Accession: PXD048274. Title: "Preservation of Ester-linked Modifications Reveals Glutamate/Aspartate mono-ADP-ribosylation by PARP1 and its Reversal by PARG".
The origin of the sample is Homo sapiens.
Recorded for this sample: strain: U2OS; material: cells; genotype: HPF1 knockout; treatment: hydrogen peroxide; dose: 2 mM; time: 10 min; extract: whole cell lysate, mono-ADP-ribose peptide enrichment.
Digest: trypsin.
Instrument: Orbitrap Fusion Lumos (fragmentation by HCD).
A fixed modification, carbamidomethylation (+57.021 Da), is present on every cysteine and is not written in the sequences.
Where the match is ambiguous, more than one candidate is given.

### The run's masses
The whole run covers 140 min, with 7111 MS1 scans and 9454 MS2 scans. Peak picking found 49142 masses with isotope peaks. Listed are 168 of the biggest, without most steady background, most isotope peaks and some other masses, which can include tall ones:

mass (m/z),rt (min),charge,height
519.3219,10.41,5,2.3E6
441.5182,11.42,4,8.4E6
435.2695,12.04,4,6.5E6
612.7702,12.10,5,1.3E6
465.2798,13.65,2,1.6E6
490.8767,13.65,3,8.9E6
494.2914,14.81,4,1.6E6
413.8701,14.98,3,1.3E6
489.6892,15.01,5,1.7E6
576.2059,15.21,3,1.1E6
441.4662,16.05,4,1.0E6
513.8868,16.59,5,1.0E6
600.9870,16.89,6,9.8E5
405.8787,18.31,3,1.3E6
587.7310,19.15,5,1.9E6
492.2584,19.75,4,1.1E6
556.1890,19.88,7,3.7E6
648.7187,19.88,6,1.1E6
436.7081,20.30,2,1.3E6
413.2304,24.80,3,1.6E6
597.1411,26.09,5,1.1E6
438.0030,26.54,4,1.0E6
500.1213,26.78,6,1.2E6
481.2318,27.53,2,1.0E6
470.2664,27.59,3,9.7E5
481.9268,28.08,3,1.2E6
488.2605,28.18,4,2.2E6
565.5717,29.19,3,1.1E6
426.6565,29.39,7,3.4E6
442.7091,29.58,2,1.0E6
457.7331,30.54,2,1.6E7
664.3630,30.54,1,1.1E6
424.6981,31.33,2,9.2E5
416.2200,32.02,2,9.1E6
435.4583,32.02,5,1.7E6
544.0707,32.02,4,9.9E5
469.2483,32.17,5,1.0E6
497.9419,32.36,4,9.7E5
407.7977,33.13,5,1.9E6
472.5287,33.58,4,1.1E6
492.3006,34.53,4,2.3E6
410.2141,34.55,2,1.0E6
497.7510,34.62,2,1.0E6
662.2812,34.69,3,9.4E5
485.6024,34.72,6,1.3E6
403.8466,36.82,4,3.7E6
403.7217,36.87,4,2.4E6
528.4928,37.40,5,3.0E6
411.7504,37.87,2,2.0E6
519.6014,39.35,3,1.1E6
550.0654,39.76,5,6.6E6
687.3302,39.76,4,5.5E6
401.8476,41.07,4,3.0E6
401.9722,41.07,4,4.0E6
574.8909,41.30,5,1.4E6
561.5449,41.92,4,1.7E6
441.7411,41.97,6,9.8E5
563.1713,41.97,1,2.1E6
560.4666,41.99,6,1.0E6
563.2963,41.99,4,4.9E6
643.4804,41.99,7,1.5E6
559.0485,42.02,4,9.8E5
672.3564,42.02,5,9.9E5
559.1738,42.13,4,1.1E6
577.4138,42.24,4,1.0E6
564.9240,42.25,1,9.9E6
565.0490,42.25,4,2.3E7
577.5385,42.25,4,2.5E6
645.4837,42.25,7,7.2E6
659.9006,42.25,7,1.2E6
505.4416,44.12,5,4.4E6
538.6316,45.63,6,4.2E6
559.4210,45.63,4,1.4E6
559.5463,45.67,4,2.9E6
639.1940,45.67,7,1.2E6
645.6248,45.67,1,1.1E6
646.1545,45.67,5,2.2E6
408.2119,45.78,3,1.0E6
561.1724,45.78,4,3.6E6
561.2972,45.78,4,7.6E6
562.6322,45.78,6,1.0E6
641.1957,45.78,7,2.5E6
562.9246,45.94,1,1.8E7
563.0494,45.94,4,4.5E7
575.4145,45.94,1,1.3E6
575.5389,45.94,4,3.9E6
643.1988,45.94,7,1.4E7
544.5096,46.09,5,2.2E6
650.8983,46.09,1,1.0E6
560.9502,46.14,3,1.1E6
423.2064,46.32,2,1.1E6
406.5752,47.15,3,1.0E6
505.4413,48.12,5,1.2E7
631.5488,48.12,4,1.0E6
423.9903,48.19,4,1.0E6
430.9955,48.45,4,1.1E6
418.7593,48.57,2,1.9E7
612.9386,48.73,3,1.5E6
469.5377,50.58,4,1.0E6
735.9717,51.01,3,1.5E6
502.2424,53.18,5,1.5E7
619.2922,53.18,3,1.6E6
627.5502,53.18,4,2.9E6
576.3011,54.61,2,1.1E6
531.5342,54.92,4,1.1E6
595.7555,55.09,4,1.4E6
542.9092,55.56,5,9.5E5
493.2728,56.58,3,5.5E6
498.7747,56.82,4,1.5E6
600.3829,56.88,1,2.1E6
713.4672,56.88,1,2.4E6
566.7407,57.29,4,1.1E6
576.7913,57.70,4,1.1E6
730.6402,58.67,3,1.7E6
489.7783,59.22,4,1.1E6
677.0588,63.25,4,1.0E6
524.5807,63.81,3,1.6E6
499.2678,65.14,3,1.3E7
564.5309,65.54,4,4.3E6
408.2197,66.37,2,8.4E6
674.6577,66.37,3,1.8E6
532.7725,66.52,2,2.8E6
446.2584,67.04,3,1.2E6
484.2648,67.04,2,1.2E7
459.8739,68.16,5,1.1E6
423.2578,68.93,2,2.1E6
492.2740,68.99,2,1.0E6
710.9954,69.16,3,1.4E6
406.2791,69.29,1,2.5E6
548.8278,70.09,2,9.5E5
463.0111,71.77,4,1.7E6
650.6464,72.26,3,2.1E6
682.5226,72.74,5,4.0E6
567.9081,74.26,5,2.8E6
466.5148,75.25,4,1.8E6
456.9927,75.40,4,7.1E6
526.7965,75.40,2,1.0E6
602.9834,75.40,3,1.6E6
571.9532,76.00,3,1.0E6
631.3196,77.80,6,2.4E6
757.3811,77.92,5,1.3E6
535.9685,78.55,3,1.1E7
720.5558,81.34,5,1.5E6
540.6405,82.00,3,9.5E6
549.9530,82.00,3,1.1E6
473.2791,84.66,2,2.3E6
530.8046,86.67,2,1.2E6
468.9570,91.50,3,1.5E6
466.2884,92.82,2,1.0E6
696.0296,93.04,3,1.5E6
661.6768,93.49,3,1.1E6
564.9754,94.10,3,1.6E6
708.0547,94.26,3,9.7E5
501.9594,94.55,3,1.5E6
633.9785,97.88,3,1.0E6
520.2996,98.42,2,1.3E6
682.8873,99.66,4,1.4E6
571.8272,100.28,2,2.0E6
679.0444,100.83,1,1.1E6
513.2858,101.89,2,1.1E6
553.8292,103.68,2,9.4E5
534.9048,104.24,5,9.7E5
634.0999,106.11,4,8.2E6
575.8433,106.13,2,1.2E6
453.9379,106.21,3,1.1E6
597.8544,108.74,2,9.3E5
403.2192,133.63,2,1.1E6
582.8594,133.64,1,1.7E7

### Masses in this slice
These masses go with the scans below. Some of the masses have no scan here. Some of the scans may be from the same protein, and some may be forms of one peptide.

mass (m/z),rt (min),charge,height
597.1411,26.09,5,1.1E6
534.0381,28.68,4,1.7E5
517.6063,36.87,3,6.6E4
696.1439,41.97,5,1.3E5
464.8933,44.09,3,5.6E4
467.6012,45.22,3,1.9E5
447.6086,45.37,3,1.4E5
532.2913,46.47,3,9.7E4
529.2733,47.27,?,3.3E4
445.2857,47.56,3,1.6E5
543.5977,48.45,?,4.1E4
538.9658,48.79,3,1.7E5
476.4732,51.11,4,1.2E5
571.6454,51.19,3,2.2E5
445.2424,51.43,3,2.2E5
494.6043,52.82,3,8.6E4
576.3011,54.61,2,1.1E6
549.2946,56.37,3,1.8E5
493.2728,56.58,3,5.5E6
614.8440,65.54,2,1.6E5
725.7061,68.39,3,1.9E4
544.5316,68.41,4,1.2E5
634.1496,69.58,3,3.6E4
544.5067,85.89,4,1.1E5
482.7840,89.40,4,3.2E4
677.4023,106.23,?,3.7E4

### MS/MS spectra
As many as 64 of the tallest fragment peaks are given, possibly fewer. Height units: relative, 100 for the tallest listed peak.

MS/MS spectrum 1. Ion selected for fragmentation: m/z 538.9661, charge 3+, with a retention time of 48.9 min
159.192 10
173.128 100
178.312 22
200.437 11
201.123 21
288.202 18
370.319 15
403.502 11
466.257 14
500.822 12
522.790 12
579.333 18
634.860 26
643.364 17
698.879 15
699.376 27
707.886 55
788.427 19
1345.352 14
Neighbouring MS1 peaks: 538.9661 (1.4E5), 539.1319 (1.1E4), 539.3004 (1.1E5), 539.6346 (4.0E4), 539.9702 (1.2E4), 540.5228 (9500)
Sequence: SLEQLQKENKELR
Match probability: 0.99
Could also be: nothing close
Annotated peaks:
173.128	a2
201.123	b2
288.202	y2
522.790	y8²⁺
579.333	y9²⁺
634.860	y10-NH3²⁺
643.364	y10²⁺
698.879	y11-H2O²⁺
699.376	b6
707.886	y11²⁺
788.427	y6

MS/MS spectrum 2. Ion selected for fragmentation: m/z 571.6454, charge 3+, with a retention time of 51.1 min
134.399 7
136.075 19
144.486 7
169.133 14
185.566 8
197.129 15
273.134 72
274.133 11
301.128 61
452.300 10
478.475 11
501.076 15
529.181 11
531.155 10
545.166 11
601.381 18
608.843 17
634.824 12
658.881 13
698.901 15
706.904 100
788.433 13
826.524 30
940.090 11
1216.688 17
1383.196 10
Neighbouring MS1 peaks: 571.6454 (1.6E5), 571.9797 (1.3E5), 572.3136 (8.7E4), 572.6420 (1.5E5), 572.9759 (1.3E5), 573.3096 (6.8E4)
Sequence: HYPVFENPKQGKLR
Match probability: 0.90
Could also be: nothing close
Annotated peaks:
136.075	imm. Y
169.133	internal-PV-CO
197.129	internal-PV
273.134	a2
301.128	b2
601.381	y5
608.843	y10²⁺
706.904	y12²⁺
788.433	y13²⁺
826.524	y7
1216.688	y10

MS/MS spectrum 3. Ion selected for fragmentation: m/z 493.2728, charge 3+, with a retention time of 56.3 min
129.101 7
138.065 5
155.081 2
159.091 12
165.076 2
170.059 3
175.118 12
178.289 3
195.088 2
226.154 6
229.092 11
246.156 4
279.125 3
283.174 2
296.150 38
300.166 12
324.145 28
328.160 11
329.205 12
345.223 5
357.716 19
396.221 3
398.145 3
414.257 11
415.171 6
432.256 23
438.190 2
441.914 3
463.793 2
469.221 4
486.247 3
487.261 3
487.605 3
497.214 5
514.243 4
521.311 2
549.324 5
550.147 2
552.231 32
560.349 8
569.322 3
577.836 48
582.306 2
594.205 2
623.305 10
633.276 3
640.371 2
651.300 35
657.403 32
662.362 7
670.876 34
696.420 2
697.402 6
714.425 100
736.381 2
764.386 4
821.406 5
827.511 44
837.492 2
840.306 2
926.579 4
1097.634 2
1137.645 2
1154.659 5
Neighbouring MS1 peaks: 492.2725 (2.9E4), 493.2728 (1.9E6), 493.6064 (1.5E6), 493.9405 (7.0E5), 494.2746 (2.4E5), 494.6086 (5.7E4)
Sequence: HWGGNVLGPKSVAR
Match probability: 0.99
Could also be: nothing close
Annotated peaks:
155.081	internal-GP
159.091	imm. W
175.118	y1
226.154	internal-PK
229.092	internal-GGN
246.156	y2
283.174	internal-GPK
296.150	a2
324.145	b2
328.160	internal-GGNV
329.205	y6²⁺
345.223	y3
357.716	y7²⁺
414.257	y8²⁺
415.171	internal-WGGN
432.256	y4
438.190	b4
463.793	y9²⁺
549.324	y11²⁺
552.231	b5
560.349	y5
569.322	y12-NH3²⁺
577.836	y12²⁺
623.305	a6
640.371	y6-NH3
651.300	b6
657.403	y6
662.362	y13-NH3²⁺
670.876	y13²⁺
696.420	y7-H2O
697.402	y7-NH3
714.425	y7
764.386	b7
821.406	b8
827.511	y8
926.579	y9
1097.634	y11
1137.645	y12-NH3
1154.659	y12

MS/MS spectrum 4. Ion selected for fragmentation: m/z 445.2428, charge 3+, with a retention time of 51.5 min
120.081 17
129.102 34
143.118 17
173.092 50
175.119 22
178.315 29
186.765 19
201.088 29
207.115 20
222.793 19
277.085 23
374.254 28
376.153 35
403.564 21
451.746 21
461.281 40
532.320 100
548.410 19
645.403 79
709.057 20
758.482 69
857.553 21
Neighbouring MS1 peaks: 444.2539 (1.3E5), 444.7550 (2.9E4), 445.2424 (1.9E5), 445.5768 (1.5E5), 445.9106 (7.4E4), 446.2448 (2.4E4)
Sequence: AEM[Oxidation]EVLLASKAR
Match probability: 0.99
Could also be: nothing close
Annotated peaks:
173.092	a2
175.119	y1
201.088	b2
277.085	internal-EM[Oxidation]
374.254	y3
376.153	internal-M[Oxidation]EV
461.281	y4
532.320	y5
645.403	y6
758.482	y7
857.553	y8

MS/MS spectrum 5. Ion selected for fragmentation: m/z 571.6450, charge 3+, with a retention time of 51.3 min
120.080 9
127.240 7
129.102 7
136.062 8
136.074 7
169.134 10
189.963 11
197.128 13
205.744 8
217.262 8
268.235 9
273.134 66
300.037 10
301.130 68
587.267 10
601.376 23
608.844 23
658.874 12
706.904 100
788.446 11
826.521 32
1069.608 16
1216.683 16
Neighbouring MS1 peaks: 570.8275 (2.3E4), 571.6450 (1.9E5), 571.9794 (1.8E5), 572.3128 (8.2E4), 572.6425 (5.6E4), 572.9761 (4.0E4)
Same precursor as scan 2 and at about the same time. The peaks in common include scan 2's b2, y5, y7, y10, y10²⁺, y12²⁺ and y13²⁺.
Sequence: HYPVFENPKQGKLR
Match probability: 0.90
Could also be: nothing close
Annotated peaks:
120.080	imm. F
136.074	imm. Y
169.134	internal-PV-CO
197.128	internal-PV
273.134	a2
301.130	b2
601.376	y5
608.844	y10²⁺
706.904	y12²⁺
788.446	y13²⁺
826.521	y7
1069.608	y9
1216.683	y10

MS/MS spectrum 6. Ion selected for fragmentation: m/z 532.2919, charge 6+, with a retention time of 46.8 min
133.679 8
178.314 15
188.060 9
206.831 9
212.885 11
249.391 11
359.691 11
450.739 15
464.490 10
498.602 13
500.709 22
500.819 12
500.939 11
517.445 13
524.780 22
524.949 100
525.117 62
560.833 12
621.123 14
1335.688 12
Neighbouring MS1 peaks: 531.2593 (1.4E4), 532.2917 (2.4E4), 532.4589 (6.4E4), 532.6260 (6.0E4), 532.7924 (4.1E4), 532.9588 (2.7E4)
Sequence: unidentified

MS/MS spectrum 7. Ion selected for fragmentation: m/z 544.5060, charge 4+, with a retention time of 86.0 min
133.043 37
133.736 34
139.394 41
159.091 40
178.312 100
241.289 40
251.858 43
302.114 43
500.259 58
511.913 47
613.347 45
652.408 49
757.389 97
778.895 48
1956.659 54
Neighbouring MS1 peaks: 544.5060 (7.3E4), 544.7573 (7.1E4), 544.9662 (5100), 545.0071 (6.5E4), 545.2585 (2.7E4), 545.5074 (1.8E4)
Sequence: CQKICDQWDALGSLTHSR
Match probability: 0.60
Could also be: other 0.40
Annotated peaks:
133.043	a1
159.091	imm. W
500.259	y4
613.347	y5
757.389	y7

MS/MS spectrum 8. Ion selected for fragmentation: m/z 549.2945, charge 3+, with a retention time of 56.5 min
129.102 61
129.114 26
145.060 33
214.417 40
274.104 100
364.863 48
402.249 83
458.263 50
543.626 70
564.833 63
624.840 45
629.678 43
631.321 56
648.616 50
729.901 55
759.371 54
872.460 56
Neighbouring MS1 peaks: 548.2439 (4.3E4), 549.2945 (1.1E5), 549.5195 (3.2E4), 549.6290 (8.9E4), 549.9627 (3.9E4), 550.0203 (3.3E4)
Sequence: SGEMIKKIQNDAGVR
Match probability: 0.99
Could also be: nothing close
Annotated peaks:
129.114	imm. R
145.060	b2
274.104	b3
402.249	y4
458.263	y12³⁺
543.626	precursor-NH3³⁺
564.833	y10²⁺
631.321	y6
759.371	y7
872.460	y8

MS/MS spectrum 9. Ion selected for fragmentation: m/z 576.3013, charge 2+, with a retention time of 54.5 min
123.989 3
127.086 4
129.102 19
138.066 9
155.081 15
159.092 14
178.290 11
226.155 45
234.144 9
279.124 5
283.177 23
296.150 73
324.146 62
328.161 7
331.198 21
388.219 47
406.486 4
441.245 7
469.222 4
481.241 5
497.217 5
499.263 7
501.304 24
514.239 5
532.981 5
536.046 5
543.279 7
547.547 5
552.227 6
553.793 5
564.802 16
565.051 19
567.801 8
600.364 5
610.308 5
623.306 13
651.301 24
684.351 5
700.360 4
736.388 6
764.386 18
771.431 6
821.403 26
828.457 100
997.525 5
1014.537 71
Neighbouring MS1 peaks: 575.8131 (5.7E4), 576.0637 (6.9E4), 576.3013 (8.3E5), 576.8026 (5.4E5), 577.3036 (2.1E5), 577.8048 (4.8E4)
Relative to scan 3, this peptide measures about 326.21 Da lighter. Recurring here: scan 3's b2, b5, b6, b7 and b8. Moved by the same mass: that scan's y5 to 234.144 (y2 here), y6 to 331.198 (y3 here), y7 to 388.219 (y4 here), y8 to 501.304 (y5 here), y9 to 600.364 (y6 here).
Sequence: HWGGNVLGPKS
Match probability: 0.99
Could also be: nothing close
Annotated peaks:
127.086	internal-GP-CO
155.081	internal-GP
159.092	imm. W
226.155	internal-PK
234.144	y2
283.177	internal-GPK
296.150	a2
324.146	b2
328.161	internal-GGNV
331.198	y3
388.219	y4
499.263	y10-NH3²⁺
501.304	y5
552.227	b5
600.364	y6
623.306	a6
651.301	b6
736.388	a7
764.386	b7
771.431	y8
821.403	b8
828.457	y9
1014.537	y10

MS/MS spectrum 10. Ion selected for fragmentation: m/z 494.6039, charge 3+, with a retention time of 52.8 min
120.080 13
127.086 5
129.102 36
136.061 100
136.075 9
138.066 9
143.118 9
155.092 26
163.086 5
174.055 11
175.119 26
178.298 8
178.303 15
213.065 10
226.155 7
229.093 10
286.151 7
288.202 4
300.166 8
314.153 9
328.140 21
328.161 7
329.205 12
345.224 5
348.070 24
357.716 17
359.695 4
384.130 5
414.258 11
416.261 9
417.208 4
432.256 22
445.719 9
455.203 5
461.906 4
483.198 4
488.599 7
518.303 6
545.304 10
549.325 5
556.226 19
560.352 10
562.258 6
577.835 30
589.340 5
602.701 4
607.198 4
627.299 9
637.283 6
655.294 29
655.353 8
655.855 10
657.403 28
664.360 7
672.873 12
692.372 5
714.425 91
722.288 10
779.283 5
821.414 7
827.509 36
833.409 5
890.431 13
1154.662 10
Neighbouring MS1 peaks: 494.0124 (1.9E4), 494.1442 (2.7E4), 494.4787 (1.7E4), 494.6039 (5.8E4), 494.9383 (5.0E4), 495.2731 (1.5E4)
Against scan 3, this peptide measures about 3.99 Da heavier. Shared peaks include that scan's y6²⁺, y7, y7²⁺, y8, y8²⁺, y11²⁺, y12 and y12²⁺. Moved by the same mass, divided by the ion's charge: scan 3's b2 to 328.140, b5 to 556.226, b6 to 655.294, y13²⁺ to 672.873.
Sequence: HW[Trp->Kynurenin]GGNVLGPKSVAR
Match probability: 0.90
Could also be: nothing close
Annotated peaks:
175.119	y1
226.155	internal-PK
229.093	internal-GGN
328.140	b2
328.161	internal-GGNV
329.205	y6²⁺
345.224	y3
357.716	y7²⁺
414.258	y8²⁺
432.256	y4
488.599	precursor-H2O³⁺
549.325	y11²⁺
556.226	b5
560.352	y5
577.835	y12²⁺
627.299	a6
637.283	b6-H2O
655.294	b6
657.403	y6
664.360	y13-NH3²⁺
672.873	y13²⁺
714.425	y7
827.509	y8
1154.662	y12

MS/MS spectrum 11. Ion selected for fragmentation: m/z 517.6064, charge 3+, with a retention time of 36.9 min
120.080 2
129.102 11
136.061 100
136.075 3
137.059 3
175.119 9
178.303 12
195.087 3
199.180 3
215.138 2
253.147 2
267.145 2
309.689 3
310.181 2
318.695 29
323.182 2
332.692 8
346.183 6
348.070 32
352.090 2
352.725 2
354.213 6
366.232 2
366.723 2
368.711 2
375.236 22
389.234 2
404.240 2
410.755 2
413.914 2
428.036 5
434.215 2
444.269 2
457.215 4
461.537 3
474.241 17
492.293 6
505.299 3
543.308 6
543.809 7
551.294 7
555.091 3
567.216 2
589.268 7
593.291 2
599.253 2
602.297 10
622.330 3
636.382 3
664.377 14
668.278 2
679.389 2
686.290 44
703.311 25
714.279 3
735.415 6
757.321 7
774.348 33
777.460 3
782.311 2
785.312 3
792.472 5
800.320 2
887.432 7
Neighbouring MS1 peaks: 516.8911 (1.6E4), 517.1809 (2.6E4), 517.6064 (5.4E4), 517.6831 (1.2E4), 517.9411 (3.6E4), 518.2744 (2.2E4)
Sequence: HGKVEIIANDQGNR
Match probability: 0.99
Could also be: nothing close
Annotated peaks:
175.119	y1
195.087	b2
267.145	b5-H2O²⁺
323.182	b3
332.692	b6²⁺
346.183	y3
389.234	b7²⁺
404.240	b4-H2O
457.215	y4-NH3
474.241	y4
551.294	b5
589.268	y5
636.382	a6
664.377	b6
686.290	y6-NH3
703.311	y6
757.321	y7-NH3
774.348	y7
777.460	b7
887.432	y8

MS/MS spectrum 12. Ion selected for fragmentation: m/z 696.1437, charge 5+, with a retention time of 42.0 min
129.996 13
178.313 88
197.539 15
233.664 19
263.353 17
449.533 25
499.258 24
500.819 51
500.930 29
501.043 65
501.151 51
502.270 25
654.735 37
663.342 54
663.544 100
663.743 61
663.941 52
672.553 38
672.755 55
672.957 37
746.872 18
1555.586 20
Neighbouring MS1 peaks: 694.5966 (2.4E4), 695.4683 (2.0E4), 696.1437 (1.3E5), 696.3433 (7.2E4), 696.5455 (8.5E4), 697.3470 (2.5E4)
Sequence: unknown

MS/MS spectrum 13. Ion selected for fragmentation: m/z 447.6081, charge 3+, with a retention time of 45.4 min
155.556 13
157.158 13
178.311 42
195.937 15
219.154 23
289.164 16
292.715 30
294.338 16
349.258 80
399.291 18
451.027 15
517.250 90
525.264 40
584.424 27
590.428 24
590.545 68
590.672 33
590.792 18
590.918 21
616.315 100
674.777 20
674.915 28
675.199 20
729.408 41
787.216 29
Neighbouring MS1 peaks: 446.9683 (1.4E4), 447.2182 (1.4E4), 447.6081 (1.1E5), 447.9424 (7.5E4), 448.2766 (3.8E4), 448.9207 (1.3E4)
Sequence: RLKTLLVNNNR
Match probability: 0.90
Could also be: nothing close
Annotated peaks:
289.164	y2
517.250	y4
616.315	y5
729.408	y6

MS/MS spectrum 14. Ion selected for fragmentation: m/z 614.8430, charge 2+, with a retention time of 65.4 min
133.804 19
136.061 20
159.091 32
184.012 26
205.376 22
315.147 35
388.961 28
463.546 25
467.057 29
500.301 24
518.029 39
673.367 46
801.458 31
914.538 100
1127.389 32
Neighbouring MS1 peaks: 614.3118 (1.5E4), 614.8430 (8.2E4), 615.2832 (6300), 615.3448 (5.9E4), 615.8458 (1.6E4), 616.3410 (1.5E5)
Sequence: WQLKANEALR
Match probability: 0.90
Could also be: nothing close
Annotated peaks:
159.091	imm. W
315.147	b2
673.367	y6
801.458	y7
914.538	y8

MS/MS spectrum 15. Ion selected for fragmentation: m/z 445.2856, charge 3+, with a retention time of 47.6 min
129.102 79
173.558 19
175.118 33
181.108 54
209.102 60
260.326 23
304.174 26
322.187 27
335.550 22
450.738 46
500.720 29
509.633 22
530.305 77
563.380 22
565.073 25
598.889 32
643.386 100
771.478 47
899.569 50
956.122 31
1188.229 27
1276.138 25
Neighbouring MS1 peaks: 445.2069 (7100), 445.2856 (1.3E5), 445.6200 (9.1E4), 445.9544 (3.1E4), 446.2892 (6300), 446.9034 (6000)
Sequence: HALIKKLNQLR
Match probability: 0.99
Could also be: nothing close
Annotated peaks:
175.118	y1
181.108	a2
209.102	b2
304.174	b3-H2O
322.187	b3
530.305	y4
563.380	y9²⁺
598.889	y10²⁺
643.386	y5
771.478	y6
899.569	y7

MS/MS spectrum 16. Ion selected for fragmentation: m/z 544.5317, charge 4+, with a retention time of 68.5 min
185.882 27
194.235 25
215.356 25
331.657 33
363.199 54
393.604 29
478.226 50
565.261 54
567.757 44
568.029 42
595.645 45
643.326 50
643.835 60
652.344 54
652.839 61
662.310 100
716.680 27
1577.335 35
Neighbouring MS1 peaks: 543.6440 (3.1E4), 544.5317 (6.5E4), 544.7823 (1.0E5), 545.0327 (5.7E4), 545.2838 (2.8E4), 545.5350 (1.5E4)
Sequence: SGM[Oxidation]KIGRIEDVTPIPSDSTR
Match probability: 0.90
Could also be: nothing close
Annotated peaks:
331.657	y6²⁺
363.199	y3
478.226	y4
565.261	y5
643.326	b12-H2O²⁺
643.835	b12-NH3²⁺
652.344	b12²⁺
662.310	y6

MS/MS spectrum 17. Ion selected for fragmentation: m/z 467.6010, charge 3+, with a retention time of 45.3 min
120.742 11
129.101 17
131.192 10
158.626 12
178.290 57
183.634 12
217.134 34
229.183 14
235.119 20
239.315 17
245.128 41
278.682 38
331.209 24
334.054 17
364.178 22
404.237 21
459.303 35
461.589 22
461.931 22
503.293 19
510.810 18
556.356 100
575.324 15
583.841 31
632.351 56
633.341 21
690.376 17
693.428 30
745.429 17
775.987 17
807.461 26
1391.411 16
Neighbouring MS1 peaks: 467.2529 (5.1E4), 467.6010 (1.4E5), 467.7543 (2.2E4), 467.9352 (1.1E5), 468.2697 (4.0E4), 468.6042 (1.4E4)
Sequence: HPFIVNHPKVGR
Match probability: 0.99
Could also be: nothing close
Annotated peaks:
217.134	internal-PF-CO
235.119	b2
245.128	internal-PF
278.682	y5²⁺
331.209	y3
364.178	b3-H2O
404.237	y7²⁺
459.303	y4
461.931	precursor-NH3³⁺
556.356	y5
575.324	y10-NH3²⁺
583.841	y10²⁺
690.376	b6-H2O
807.461	y7

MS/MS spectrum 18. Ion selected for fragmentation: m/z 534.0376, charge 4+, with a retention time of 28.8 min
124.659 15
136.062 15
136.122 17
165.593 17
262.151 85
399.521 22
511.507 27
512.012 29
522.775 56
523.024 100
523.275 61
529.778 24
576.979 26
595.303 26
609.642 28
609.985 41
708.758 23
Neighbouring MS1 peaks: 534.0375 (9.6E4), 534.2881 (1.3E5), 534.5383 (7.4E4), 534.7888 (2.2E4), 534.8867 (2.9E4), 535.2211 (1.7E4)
Sequence: FKPQKMREHLELFWSR at M+1
Match probability: 0.50
Could also be: other 0.50
Annotated peaks:
262.151	y2
523.275	b8²⁺
595.303	y4

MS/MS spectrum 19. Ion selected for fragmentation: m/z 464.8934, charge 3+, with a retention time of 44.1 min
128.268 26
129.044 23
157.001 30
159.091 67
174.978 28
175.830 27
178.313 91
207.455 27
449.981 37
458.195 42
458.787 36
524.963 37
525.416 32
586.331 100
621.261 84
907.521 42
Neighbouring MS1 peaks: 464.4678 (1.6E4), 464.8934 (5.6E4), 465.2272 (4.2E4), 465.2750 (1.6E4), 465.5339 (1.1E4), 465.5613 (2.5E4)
Sequence: RDDAYWPEGKR
Match probability: 0.90
Could also be: nothing close
Annotated peaks:
159.091	imm. W
458.195	b4
586.331	y5
621.261	b5

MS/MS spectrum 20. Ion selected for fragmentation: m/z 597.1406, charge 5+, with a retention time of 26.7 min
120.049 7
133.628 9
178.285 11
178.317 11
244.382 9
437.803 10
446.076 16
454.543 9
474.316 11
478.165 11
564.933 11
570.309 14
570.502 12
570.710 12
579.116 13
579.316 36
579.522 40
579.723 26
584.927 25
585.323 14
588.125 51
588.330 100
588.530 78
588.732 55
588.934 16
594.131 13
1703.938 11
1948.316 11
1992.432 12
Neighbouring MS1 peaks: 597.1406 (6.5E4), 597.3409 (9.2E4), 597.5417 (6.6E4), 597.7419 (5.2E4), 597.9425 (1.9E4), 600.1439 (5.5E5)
Sequence: none found

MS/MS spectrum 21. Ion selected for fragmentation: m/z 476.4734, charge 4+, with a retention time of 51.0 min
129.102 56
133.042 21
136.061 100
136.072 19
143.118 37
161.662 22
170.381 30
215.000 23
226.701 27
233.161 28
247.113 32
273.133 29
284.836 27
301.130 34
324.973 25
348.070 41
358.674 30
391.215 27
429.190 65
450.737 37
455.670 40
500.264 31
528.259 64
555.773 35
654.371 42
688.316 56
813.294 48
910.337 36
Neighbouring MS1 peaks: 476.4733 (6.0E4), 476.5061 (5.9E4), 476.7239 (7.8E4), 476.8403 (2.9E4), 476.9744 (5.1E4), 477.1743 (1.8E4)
Sequence: HYGAVSCEGCKGFFKR
Match probability: 0.90
Could also be: nothing close
Annotated peaks:
133.042	imm. C(cam)
273.133	a2
301.130	b2
429.190	b4
500.264	y8²⁺
528.259	b5
555.773	y9-H2O²⁺
654.371	y5
688.316	y11²⁺

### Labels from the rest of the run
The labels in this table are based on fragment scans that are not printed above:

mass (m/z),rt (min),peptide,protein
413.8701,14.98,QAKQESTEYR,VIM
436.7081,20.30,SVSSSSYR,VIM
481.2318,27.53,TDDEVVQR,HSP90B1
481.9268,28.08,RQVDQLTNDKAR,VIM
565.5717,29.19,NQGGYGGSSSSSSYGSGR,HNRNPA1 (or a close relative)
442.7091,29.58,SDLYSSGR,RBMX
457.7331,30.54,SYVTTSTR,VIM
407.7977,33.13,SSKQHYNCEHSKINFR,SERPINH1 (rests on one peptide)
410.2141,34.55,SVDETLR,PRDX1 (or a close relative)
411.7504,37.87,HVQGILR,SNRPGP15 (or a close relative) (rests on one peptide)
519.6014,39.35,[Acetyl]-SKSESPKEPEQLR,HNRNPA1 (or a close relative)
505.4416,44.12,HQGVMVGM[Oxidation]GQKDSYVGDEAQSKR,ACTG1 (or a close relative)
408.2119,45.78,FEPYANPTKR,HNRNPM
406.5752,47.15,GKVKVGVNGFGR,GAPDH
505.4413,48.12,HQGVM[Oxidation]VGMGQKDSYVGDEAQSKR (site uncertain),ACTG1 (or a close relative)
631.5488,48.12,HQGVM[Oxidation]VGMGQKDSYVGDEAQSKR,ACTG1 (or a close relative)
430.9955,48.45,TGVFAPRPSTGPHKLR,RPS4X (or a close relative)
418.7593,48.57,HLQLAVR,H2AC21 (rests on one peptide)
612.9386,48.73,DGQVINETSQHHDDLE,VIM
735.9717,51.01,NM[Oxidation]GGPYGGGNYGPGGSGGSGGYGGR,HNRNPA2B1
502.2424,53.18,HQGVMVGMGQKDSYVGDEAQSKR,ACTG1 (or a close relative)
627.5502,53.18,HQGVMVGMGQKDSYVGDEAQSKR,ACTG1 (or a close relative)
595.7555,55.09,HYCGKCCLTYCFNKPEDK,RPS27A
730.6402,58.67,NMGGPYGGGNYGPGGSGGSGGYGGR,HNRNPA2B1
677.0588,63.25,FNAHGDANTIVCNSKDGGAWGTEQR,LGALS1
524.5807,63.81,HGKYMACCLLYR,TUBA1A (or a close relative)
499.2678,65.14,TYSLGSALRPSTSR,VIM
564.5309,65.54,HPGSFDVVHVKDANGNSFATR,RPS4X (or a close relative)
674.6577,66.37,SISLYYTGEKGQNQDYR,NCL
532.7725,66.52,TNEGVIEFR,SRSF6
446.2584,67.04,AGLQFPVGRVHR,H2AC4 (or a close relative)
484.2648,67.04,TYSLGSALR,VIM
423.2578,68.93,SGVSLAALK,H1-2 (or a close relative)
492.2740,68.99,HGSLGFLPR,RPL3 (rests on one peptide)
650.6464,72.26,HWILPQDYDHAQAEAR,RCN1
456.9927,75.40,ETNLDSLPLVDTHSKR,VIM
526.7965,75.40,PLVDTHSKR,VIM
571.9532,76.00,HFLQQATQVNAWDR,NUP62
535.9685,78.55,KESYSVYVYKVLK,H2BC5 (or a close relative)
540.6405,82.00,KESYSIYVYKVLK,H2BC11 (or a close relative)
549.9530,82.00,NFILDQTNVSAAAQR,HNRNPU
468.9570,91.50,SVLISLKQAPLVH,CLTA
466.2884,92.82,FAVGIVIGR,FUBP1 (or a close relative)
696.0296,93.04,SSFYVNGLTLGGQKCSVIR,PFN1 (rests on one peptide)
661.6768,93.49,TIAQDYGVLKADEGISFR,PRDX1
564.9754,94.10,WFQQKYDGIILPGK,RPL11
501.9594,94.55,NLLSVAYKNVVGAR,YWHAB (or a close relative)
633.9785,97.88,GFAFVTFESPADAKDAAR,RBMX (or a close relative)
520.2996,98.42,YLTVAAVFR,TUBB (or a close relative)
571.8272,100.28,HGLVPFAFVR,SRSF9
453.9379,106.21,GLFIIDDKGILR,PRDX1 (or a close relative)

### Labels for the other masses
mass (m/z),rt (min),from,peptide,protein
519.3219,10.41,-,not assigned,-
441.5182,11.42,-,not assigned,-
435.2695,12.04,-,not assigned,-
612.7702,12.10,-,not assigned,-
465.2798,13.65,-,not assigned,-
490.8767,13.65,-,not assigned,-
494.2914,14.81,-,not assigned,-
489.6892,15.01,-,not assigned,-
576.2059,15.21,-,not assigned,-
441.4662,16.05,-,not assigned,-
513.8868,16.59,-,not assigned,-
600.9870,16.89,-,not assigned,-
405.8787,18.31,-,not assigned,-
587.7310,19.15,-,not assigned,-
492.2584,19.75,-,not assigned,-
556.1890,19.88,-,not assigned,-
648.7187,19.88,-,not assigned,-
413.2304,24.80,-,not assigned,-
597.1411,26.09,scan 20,not assigned,-
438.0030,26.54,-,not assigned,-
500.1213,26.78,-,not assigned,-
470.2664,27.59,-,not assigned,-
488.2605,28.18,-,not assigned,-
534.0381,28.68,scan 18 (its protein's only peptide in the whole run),FKPQKMREHLELFWSR at M+1 (only a guess),"CLTC, if the peptide is right (rests on one peptide)"
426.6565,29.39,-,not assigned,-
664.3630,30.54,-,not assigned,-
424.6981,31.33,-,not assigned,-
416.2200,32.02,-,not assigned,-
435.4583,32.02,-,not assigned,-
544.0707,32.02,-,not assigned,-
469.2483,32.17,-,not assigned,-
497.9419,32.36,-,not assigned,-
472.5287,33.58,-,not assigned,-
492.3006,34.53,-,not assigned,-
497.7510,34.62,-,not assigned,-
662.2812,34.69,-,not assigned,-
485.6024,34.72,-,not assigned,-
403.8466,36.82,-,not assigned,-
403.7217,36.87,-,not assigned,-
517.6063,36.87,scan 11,HGKVEIIANDQGNR,HSPA8 (or a close relative)
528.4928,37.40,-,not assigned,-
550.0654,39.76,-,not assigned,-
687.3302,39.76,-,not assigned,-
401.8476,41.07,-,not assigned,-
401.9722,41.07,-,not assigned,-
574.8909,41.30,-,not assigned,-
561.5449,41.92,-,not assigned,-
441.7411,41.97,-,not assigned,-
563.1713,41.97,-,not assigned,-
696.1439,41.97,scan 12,not assigned,-
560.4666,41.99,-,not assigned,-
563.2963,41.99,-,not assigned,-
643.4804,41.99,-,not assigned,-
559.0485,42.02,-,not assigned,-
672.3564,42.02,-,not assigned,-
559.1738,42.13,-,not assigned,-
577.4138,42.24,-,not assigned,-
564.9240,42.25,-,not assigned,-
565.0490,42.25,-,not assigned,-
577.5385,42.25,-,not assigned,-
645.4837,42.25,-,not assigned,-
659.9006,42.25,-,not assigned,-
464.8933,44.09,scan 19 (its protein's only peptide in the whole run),RDDAYWPEGKR,SAFB2 (rests on one peptide)
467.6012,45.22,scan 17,HPFIVNHPKVGR,ADAR
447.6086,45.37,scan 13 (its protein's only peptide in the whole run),RLKTLLVNNNR,SNRPA1 (rests on one peptide)
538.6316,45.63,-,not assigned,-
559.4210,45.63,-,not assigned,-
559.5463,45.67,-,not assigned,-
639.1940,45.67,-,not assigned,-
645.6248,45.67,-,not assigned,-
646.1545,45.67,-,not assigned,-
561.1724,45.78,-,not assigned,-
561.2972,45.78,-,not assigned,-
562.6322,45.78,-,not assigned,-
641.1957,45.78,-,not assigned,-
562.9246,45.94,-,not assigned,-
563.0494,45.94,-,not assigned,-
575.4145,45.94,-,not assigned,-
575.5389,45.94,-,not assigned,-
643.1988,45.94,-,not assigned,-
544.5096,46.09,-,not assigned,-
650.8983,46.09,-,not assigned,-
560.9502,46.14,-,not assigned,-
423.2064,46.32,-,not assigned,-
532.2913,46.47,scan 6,not assigned,-
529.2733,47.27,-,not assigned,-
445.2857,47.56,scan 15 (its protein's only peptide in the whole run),HALIKKLNQLR,TRAP1 (rests on one peptide)
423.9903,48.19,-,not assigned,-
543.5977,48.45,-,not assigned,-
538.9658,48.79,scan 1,SLEQLQKENKELR,NUMA1
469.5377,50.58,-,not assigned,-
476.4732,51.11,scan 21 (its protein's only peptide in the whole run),HYGAVSCEGCKGFFKR,NR2C2 (rests on one peptide)
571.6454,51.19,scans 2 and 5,HYPVFENPKQGKLR,ADAR
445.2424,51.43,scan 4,AEM[Oxidation]EVLLASKAR,PLEC
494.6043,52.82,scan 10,HW[Trp->Kynurenin]GGNVLGPKSVAR,RPL7A
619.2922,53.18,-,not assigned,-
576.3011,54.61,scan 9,HWGGNVLGPKS,RPL7A
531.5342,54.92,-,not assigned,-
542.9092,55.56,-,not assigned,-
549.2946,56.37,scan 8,SGEMIKKIQNDAGVR,KHSRP
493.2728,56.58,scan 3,HWGGNVLGPKSVAR,RPL7A
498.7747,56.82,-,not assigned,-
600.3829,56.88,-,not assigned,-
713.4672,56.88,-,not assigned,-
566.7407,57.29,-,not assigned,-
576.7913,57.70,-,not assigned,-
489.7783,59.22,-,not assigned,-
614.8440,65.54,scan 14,WQLKANEALR,PLEC
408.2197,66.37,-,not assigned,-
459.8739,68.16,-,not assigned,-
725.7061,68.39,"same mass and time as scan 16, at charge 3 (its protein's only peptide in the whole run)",SGM[Oxidation]KIGRIEDVTPIPSDSTR,RPS14 (rests on one peptide)
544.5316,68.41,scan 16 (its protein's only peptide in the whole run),SGM[Oxidation]KIGRIEDVTPIPSDSTR,RPS14 (rests on one peptide)
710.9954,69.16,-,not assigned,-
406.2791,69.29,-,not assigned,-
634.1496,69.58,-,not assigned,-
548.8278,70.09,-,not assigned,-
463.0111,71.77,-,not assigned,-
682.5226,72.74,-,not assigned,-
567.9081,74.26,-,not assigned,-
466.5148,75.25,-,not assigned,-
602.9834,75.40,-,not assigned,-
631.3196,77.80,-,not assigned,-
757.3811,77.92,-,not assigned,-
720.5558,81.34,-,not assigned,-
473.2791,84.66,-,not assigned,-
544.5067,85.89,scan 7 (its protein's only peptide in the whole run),CQKICDQWDALGSLTHSR (uncertain),"ACTN4, if the peptide is right (rests on one peptide)"
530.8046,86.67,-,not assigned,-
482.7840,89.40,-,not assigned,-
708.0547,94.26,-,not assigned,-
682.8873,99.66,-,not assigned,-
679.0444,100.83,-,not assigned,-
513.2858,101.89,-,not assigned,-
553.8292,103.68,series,"probably an ethoxylated polymer, one of a series with steps of C2H4O",-
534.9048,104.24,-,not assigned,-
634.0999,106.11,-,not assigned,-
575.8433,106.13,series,"probably an ethoxylated polymer, one of a series with steps of C2H4O",-
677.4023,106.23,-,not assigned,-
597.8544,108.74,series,"probably an ethoxylated polymer, one of a series with steps of C2H4O",-
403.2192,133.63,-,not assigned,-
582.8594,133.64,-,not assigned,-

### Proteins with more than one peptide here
- Scans 2, 5 and 17: 2 peptides of Double-stranded RNA-specific adenosine deaminase (ADAR, P55265). These scans cover residues 988-1001 and 1097-1108 of its 1226 residues.
- Scans 3, 9 and 10: 2 peptides of Large ribosomal subunit protein eL8 (RPL7A, P62424). These scans cover residues 236-249 of its 266 residues.
- Scans 4 and 14: 2 peptides of Plectin (PLEC, Q15149). These scans cover residues 1771-1780 and 1899-1910 of its 4684 residues.